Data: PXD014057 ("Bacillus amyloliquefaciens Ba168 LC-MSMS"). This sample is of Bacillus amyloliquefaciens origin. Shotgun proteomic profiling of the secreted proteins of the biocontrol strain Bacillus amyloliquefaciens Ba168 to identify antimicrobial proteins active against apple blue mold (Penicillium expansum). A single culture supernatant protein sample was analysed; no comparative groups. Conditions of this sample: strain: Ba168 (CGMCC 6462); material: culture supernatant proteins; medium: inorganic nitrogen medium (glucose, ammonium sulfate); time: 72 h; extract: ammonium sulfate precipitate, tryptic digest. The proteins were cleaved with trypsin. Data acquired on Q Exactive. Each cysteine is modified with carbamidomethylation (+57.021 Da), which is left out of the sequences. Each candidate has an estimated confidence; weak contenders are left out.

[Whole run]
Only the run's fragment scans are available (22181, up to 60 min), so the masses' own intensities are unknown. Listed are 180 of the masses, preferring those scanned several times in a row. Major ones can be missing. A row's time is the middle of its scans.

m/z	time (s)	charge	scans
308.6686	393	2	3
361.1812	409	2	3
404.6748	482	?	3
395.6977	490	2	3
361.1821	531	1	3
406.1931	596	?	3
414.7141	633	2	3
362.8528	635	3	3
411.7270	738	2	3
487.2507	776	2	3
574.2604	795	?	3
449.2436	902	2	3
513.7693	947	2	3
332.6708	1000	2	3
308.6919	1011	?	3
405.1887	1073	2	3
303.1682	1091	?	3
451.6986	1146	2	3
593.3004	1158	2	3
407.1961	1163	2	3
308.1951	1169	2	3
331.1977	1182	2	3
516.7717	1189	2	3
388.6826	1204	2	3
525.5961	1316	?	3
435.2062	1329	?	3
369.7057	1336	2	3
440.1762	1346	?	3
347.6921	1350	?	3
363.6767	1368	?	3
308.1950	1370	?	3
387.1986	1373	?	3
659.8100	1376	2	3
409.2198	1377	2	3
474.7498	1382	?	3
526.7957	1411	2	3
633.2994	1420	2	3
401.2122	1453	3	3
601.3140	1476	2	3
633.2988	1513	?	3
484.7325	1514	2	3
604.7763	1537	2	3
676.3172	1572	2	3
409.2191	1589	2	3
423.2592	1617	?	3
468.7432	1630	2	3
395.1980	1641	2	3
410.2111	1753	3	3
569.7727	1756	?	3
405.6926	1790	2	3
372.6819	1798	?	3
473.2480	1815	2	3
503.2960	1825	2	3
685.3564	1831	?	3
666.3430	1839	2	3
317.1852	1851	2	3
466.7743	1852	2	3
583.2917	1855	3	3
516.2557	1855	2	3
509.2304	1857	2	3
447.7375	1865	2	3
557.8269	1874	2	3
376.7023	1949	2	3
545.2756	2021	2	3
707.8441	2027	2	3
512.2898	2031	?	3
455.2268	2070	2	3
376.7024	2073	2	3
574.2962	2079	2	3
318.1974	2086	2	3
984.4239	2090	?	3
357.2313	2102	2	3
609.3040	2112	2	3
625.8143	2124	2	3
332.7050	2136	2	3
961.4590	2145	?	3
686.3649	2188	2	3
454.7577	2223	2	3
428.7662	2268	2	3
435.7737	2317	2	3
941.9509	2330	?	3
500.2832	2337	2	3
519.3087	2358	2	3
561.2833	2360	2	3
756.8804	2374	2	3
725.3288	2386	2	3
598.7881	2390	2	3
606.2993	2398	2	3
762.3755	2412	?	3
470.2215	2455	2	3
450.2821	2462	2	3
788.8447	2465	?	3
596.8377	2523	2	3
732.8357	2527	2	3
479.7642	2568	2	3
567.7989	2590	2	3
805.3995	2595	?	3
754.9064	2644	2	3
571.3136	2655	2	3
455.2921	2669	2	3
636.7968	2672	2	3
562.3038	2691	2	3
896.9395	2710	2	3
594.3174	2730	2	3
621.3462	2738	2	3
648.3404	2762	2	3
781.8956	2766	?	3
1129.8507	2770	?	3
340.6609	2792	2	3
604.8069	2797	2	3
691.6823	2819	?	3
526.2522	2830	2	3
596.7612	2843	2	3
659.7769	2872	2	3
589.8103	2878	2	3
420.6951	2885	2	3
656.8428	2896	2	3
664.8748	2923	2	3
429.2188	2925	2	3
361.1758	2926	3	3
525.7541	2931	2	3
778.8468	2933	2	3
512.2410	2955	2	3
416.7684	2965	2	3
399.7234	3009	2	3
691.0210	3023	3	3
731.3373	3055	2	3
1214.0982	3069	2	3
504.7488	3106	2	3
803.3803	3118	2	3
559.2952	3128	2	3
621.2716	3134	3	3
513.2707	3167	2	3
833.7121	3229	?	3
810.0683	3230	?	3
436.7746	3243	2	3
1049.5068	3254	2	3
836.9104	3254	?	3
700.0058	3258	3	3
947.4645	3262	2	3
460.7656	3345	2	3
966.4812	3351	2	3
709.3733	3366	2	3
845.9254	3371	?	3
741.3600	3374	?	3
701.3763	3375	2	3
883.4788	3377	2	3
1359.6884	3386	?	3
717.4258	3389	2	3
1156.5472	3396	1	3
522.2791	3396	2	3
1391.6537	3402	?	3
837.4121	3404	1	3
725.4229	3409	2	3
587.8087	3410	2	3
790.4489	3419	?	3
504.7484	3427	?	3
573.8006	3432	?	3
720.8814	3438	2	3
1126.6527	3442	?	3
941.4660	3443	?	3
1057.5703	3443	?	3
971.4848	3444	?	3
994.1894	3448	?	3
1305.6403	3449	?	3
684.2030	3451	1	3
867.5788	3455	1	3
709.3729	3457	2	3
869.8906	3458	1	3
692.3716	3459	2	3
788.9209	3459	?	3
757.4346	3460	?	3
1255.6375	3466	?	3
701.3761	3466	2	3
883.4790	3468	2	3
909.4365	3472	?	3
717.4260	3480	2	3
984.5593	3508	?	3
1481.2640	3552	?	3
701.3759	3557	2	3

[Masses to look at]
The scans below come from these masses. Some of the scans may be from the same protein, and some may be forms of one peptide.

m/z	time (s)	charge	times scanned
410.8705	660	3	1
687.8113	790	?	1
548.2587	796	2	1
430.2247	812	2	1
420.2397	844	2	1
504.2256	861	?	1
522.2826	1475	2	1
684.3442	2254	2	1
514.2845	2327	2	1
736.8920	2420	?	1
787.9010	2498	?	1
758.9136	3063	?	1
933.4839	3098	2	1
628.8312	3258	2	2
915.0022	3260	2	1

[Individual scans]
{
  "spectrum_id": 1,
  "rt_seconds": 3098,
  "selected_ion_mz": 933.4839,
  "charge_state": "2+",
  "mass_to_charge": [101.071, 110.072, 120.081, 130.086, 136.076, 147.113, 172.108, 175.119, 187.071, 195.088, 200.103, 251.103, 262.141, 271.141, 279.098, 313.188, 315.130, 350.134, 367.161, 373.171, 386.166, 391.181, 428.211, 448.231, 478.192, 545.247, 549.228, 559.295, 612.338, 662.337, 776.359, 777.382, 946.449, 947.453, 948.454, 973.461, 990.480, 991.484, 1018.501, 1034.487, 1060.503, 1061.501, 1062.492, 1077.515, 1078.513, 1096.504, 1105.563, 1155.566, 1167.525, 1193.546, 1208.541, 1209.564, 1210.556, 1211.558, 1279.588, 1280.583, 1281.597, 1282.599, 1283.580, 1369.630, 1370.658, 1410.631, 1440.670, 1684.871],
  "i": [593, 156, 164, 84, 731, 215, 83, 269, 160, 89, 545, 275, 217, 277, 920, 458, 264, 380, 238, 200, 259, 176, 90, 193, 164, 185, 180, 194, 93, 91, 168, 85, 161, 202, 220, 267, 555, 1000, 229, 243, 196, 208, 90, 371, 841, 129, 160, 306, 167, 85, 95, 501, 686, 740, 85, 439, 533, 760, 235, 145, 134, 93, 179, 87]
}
Hits:
#1 LAQLADVHDAAVTAVEDK | 99%
Source protein: Surfactin synthetase B (srfAB, Q70KJ6)
Peak annotations:
101.07: immonium Q
313.19: b3
1155.57: y11
1018.50: y10
262.14: y2
147.11: y1
373.17: y3-H2O
1440.67: y14
391.18: y3
946.45: b9-NH3
1105.56: b11
110.07: immonium H
612.34: b6
662.34: y6
777.38: y15++
130.09: y1-NH3

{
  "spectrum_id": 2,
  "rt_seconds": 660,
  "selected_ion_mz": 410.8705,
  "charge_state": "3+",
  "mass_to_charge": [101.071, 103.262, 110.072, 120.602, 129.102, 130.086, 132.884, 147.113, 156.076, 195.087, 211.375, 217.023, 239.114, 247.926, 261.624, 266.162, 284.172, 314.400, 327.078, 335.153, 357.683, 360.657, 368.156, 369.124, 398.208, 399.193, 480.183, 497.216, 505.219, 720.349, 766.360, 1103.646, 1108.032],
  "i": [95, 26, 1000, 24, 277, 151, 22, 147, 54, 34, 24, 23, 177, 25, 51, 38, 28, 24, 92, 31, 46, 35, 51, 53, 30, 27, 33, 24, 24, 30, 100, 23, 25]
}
Hits:
#1 HTEHQSLNHK | 99%
Source protein: Copper-sensing transcriptional repressor CsoR (csoR, A0AAP3YGU2)
Peak annotations:
110.07: immonium H
129.10: y1-H2O
239.11: b2
130.09: y1-NH3
147.11: y1
101.07: immonium Q
368.16: b3
266.16: y2-H2O
360.66: b6++
284.17: y2
505.22: b4

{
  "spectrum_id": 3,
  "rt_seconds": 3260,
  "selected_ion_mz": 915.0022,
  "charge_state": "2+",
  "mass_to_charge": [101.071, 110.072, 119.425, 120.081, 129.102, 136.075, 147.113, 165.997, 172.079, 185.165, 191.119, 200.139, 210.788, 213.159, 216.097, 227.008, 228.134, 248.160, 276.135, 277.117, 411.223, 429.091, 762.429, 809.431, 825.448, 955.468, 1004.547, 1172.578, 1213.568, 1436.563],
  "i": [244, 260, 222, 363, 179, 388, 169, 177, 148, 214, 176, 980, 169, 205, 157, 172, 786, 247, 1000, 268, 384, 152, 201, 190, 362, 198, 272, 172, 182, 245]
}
Hits:
#1 LVNAGAVHLEPFGIYTK | 90%
Source protein: Lipoprotein (BKP66_09500, A0AAP7NAB0)
Peak annotations:
228.13: GAV internal
136.08: immonium Y
411.22: y3
120.08: immonium F
825.45: y7
1004.55: b10
110.07: immonium H
248.16: y2
185.17: a2
213.16: b2
762.43: b8
129.10: y1-H2O
147.11: y1

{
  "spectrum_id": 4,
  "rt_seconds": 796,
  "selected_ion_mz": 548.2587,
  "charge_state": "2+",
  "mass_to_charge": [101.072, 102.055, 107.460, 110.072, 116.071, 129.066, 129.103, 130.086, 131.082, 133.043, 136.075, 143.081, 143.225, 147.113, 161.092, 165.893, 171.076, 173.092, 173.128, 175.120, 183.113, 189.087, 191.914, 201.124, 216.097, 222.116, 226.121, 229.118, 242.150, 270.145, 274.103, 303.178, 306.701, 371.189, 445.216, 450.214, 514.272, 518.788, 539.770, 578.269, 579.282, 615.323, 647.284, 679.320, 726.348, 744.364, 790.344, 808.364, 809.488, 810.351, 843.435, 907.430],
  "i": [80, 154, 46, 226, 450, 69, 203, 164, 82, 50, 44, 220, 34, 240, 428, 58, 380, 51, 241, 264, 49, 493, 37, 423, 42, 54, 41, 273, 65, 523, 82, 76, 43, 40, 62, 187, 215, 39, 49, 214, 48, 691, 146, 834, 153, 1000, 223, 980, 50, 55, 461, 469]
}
Hits:
#1 STVETQM(+15.99)QR | 99%
Source protein: Surfactin synthetase B (srfAB, Q70KJ6)
Peak annotations:
744.36: y6-CH4SO
808.36: y6
679.32: y5
615.32: y5-CH4SO
270.15: b3-H2O
189.09: b2
907.43: y7
843.44: y7-CH4SO
161.09: a2
201.12: TV internal
171.08: b2-H2O
229.12: VE internal
175.12: y1
173.13: TV-CO internal
514.27: y4-CH4SO
578.27: y4
450.21: y3
102.06: immonium E
101.07: immonium Q
303.18: y2
445.22: y7-H2O++
183.11: TV-H2O internal

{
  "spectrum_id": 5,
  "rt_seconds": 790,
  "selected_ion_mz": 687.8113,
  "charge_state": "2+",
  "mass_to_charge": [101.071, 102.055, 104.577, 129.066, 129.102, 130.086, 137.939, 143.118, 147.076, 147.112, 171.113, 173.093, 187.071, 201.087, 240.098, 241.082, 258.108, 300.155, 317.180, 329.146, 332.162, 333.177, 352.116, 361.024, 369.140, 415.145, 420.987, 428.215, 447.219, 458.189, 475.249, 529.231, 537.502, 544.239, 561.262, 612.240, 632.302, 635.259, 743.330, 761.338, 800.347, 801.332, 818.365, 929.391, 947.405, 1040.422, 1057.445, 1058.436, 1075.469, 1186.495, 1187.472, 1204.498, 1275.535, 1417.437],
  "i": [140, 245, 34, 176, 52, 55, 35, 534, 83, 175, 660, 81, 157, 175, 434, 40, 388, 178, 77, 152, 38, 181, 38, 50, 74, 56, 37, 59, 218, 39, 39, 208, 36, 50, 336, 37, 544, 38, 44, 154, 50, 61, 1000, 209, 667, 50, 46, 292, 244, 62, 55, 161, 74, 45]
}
Hits:
#1 VAEQEGEANNGEK | 99%
Source protein: Flagellar motor stator protein MotA (motA, A0AAP4DJ06)
Peak annotations:
818.37: y8
947.41: y9
171.11: b2
632.30: y6
143.12: a2
240.10: EQ-H2O internal
258.11: EQ internal
561.26: y5
1058.44: y10-NH3
102.06: immonium E
1075.47: y10
447.22: y4
929.39: y9-H2O
529.23: y10-H2O++
333.18: y3
300.16: b3
147.11: y1
201.09: AE internal
1204.50: y11
187.07: EG internal
761.34: y7
329.15: AEQ internal
101.07: immonium Q
173.09: AE-CO internal
1275.54: y12
1186.50: y11-H2O
801.33: y8-NH3
428.22: b4
130.09: y1-NH3
1187.47: y11-NH3
129.10: y1-H2O
544.24: y5-NH3
800.35: y8-H2O
1057.45: y10-H2O
743.33: b7
458.19: AEQE internal

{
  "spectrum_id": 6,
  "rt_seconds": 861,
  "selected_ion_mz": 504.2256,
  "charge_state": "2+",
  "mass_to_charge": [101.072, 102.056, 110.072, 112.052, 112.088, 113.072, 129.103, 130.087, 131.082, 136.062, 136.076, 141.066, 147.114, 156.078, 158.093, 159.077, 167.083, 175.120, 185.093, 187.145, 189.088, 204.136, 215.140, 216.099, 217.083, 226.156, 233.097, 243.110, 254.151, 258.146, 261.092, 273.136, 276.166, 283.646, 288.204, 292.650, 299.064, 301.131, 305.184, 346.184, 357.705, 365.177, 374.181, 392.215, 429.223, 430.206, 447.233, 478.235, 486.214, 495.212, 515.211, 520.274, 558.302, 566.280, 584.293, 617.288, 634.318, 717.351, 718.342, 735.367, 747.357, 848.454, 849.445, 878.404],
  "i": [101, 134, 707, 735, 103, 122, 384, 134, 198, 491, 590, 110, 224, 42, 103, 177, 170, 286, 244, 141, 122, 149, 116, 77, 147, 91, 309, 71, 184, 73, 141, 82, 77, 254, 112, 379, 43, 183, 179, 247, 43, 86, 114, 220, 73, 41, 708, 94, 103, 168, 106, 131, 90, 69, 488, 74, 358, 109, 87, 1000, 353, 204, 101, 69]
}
Hits:
#1 EMYHTGNR | 85%
Source protein: Malonyl-CoA-[acyl-carrier-protein] transacylase (baeD, Q1RS79)
Peak annotations:
447.23: y4
110.07: immonium H
136.08: immonium Y
584.29: y5
292.65: y5++
747.36: y6
233.10: a2
175.12: y1
283.65: y5-H2O++
346.18: y3
131.08: TG-CO internal
301.13: YH internal
159.08: TG internal
261.09: b2
102.06: a1
374.18: y6++
141.07: TG-H2O internal
158.09: y1-NH3
112.09: immonium R-NH3
365.18: y6-H2O++
273.14: YH-CO internal
429.22: y4-H2O
878.40: y7
566.28: y5-H2O
430.21: y4-NH3

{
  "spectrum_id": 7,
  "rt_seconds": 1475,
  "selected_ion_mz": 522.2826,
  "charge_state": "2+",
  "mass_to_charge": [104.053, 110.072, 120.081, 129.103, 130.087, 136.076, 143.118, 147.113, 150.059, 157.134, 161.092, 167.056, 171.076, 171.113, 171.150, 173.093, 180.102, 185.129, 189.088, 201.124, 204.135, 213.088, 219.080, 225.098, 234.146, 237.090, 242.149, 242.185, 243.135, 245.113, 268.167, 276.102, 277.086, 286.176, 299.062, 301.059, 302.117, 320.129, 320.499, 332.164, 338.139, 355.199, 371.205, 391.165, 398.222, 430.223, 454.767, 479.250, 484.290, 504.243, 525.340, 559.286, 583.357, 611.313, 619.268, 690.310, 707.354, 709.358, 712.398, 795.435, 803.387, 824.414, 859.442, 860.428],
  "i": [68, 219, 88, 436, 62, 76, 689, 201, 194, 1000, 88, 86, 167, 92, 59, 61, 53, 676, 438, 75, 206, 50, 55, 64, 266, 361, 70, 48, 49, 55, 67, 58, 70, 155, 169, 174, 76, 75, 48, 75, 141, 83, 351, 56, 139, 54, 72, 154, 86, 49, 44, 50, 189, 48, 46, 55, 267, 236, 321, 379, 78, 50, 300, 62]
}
Hits:
#1 ALM(+15.99)EVLHSK | 99%
Source protein: Lipoprotein (BKP66_09500, A0AAP7NAB0)
Peak annotations:
157.13: a2
185.13: b2
129.10: y1-H2O
795.44: y7-CH4SO
371.21: y3
712.40: y6
859.44: y7
234.15: y2
110.07: immonium H
147.11: y1
583.36: y5
398.22: y7-CH4SO++
484.29: y4
332.16: b3
104.05: immonium M
268.17: b3-CH4SO
130.09: y1-NH3
430.22: y7++

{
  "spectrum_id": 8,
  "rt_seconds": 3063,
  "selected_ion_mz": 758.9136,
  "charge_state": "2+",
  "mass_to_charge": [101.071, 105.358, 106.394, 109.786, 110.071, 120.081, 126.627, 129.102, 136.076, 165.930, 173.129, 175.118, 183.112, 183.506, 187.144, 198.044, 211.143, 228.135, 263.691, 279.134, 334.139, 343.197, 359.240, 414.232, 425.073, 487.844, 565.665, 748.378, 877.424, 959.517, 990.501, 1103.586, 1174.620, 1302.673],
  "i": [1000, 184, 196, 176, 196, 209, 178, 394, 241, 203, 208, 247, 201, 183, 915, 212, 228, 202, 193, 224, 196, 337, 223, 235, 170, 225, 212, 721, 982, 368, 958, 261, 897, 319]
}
Hits:
#1 TLQALIEHHDALR | 99%
Source protein: Surfactin synthetase B (srfAB, Q70KJ6)
Peak annotations:
101.07: immonium Q
877.42: y7
990.50: y8
187.14: a2
1174.62: y10
748.38: y6
343.20: b3
1302.67: y11
1103.59: y9
175.12: y1
414.23: b4
359.24: y3
110.07: immonium H

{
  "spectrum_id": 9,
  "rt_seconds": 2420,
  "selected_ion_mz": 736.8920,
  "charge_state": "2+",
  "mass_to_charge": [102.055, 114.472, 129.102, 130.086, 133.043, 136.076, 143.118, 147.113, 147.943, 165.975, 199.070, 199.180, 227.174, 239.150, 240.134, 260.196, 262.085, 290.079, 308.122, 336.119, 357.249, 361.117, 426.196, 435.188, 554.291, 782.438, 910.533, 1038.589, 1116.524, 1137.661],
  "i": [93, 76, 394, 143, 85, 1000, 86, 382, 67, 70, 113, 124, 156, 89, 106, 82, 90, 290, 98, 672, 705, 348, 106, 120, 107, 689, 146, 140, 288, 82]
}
Hits:
#1 DGYVQKPNVDPLK | 99%
Source protein: Flagellar basal-body rod protein FlgC (flgC, A0A9Q3QK07)
Peak annotations:
136.08: immonium Y
357.25: y3
782.44: y7
336.12: b3
129.10: y1-H2O
147.11: y1
1116.52: b10
910.53: y8
130.09: y1-NH3
1038.59: y9
435.19: b4
426.20: PNVD internal
308.12: a3
260.20: y2
1137.66: y10

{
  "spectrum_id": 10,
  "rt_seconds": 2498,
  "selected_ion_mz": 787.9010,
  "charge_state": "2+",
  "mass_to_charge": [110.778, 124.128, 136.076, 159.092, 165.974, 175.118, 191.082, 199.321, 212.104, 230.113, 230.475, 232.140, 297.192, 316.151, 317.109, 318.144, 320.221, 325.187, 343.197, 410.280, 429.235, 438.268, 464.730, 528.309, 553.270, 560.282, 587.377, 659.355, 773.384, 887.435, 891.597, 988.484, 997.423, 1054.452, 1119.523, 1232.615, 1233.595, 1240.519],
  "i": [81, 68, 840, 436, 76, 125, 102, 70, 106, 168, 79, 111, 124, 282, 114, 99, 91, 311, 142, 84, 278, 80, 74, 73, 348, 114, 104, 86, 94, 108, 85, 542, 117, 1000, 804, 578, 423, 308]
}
Hits:
#1 GATIIMTNNVAEQGR | 99%
Source protein: Lipoprotein (BKP66_09500, A0AAP7NAB0)
Peak annotations:
1119.52: y10
1232.62: y11
988.48: y9
325.19: b4-H2O
230.11: b3
343.20: b4
175.12: y1
560.28: y5
232.14: y2
887.44: y8
212.10: b3-H2O
773.38: y7
659.36: y6
438.27: b5-H2O

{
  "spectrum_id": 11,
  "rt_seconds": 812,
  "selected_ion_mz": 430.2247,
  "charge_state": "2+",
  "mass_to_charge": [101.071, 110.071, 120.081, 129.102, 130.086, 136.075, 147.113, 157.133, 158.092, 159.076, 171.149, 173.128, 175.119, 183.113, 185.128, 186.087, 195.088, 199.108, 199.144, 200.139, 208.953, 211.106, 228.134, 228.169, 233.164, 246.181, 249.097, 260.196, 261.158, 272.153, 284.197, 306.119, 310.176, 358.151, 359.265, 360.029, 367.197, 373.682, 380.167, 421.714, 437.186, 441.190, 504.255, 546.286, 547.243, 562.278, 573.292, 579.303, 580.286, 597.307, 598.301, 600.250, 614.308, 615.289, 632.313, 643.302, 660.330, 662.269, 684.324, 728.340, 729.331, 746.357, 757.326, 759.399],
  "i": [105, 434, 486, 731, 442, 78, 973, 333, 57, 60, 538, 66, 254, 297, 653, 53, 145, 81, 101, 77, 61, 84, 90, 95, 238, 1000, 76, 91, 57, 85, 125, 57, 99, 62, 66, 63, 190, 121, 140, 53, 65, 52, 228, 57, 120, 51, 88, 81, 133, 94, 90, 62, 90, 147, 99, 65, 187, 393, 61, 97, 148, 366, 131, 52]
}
Hits:
#1 LNQHGYK | 99%
Source protein: Surfactin synthetase B (srfAB, Q70KJ6)
Peak annotations:
147.11: y1
129.10: y1-H2O
130.09: y1-NH3
110.07: immonium H
746.36: y6
504.26: y4
367.20: y3
729.33: y6-NH3
615.29: y5-NH3
380.17: NQH internal
373.68: y6++
101.07: immonium Q
632.31: y5
310.18: y2
228.13: b2
211.11: b2-NH3
136.08: immonium Y
200.14: a2
437.19: NQHG internal
358.15: HGY internal
421.71: prec-NH3++

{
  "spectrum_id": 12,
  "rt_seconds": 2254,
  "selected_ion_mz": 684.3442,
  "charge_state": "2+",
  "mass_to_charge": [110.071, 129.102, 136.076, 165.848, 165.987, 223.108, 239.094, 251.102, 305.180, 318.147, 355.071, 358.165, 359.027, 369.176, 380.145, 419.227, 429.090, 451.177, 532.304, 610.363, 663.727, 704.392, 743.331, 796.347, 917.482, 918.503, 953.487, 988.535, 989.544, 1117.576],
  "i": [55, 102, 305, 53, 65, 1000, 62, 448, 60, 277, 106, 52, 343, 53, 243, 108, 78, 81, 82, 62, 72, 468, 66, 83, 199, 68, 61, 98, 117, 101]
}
Hits:
#1 SYEANVTALNASK | 99%
Source protein: Flagellar basal-body rod protein FlgC (flgC, A0A9Q3QK07)
Peak annotations:
223.11: a2
704.39: y7
251.10: b2
136.08: immonium Y
380.15: b3
917.48: y9
989.54: y10 M+1
419.23: y4
129.10: y1-H2O
1117.58: y11
988.54: y10
532.30: y5
451.18: b4
305.18: y3

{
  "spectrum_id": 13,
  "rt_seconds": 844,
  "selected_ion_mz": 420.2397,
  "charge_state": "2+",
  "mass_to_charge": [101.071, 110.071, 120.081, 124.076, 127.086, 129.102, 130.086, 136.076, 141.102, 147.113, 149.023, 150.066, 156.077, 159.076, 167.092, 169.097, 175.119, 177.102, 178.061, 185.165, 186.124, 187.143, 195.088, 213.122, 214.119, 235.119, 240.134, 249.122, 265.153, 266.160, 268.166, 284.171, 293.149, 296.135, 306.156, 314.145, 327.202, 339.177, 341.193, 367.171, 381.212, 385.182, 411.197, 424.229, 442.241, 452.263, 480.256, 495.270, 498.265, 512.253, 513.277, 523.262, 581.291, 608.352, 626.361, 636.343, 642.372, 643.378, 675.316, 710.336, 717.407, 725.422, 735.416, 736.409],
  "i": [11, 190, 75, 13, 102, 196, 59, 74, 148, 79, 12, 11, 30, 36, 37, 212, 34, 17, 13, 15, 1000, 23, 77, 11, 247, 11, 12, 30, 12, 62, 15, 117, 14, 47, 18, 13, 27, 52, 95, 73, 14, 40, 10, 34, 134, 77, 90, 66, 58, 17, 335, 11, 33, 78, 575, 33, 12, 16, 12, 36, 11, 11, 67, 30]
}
Hits:
#1 NVIATGHK | 99%
Source protein: Gfo/Idh/MocA family oxidoreductase (PV946_18580, A0A9Q3QK95)
Peak annotations:
186.12: a2
626.36: y6
513.28: y5
214.12: b2
129.10: y1-H2O
110.07: immonium H
442.24: y4
284.17: y2
341.19: y3
147.11: y1
608.35: y6-H2O
195.09: GH internal
367.17: ATGH internal
495.27: y5-H2O
266.16: y2-H2O
130.09: y1-NH3
296.14: TGH internal
167.09: GH-CO internal
159.08: TG internal
424.23: y4-H2O
327.20: b3
381.21: b4-NH3
725.42: y7

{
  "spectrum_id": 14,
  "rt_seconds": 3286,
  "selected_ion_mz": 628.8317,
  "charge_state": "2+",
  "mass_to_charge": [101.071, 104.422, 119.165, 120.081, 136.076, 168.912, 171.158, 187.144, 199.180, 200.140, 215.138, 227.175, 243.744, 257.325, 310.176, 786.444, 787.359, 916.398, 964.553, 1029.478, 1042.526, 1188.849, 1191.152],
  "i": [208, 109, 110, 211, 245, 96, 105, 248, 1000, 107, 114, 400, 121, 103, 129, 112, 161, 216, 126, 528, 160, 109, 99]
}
Hits:
#1 ILLEDFASGYK selected as M+1 | 80%
Source protein: Surfactin synthetase B (srfAB, Q70KJ6), if the peptide is right
Peak annotations:
199.18: a2
1029.48: y9
227.18: b2
136.08: immonium Y
916.40: y8
120.08: immonium F
787.36: y7
310.18: y2

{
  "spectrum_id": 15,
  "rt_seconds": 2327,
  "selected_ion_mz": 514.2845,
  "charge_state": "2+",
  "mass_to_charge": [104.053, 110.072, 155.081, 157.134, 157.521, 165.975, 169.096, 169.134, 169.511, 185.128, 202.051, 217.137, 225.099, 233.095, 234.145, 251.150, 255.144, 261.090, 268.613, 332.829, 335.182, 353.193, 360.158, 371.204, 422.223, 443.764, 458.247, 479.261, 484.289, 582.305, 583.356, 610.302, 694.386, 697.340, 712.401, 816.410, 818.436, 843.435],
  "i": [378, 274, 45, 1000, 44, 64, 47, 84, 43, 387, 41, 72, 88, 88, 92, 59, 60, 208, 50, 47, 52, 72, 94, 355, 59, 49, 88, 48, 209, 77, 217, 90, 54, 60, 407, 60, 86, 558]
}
Against scan 7, this peptide measures about 16.00 Da lighter. Shared peaks include that scan's b2, y2, y3, y4, y5 and y6. Moved by the same mass, divided by the ion's charge: scan 7's y7 to 843.44, y7++ to 422.22.
Hits:
#1 ALMEVLHSK | 99%
Source protein: Lipoprotein (BKP66_09500, A0AAP7NAB0)
Peak annotations:
157.13: a2
843.44: y7
712.40: y6
185.13: b2
104.05: immonium M
371.20: y3
110.07: immonium H
583.36: y5
484.29: y4
261.09: ME internal
360.16: MEV internal
234.15: y2
225.10: HS internal
233.10: ME-CO internal
353.19: y3-H2O
251.15: LH internal
422.22: y7++
694.39: y6-H2O
479.26: EVLH internal

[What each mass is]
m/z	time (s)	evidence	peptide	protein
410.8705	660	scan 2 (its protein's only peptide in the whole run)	HTEHQSLNHK	csoR (rests on one peptide)
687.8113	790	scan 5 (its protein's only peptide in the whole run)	VAEQEGEANNGEK	motA (rests on one peptide)
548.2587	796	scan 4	STVETQM(+15.99)QR	srfAB
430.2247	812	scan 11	LNQHGYK	srfAB
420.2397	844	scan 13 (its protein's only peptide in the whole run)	NVIATGHK	Gfo/Idh/MocA family oxidoreductase (A0A9Q3QK95) (rests on one peptide)
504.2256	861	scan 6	EMYHTGNR	baeD
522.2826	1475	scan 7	ALM(+15.99)EVLHSK	Lipoprotein (A0AAP7NAB0)
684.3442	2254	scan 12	SYEANVTALNASK	flgC
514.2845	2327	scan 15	ALMEVLHSK	Lipoprotein (A0AAP7NAB0)
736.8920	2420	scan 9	DGYVQKPNVDPLK	flgC
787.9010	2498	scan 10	GATIIMTNNVAEQGR	Lipoprotein (A0AAP7NAB0)
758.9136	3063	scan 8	TLQALIEHHDALR	srfAB
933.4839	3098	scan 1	LAQLADVHDAAVTAVEDK	srfAB
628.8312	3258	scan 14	ILLEDFASGYK selected as M+1 (uncertain)	srfAB, if the peptide is right
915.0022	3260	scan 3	LVNAGAVHLEPFGIYTK	Lipoprotein (A0AAP7NAB0)

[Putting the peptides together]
- Scans 1, 4, 8 and 11: 4 peptides of Surfactin synthetase B (srfAB, Q70KJ6). These scans cover residues 2949-2966, 3081-3087, 3163-3175 and 3531-3539 of its 3586 residues. Scan 14 may belong here too.
- Scans 3, 7, 10 and 15: 3 peptides of Lipoprotein (BKP66_09500, A0AAP7NAB0). These scans cover residues 100-116, 127-141 and 244-252 of its 271 residues.
- Scans 9 and 12: 2 peptides of Flagellar basal-body rod protein FlgC (flgC, A0A9Q3QK07). These scans cover residues 104-116 and 127-139 of its 150 residues.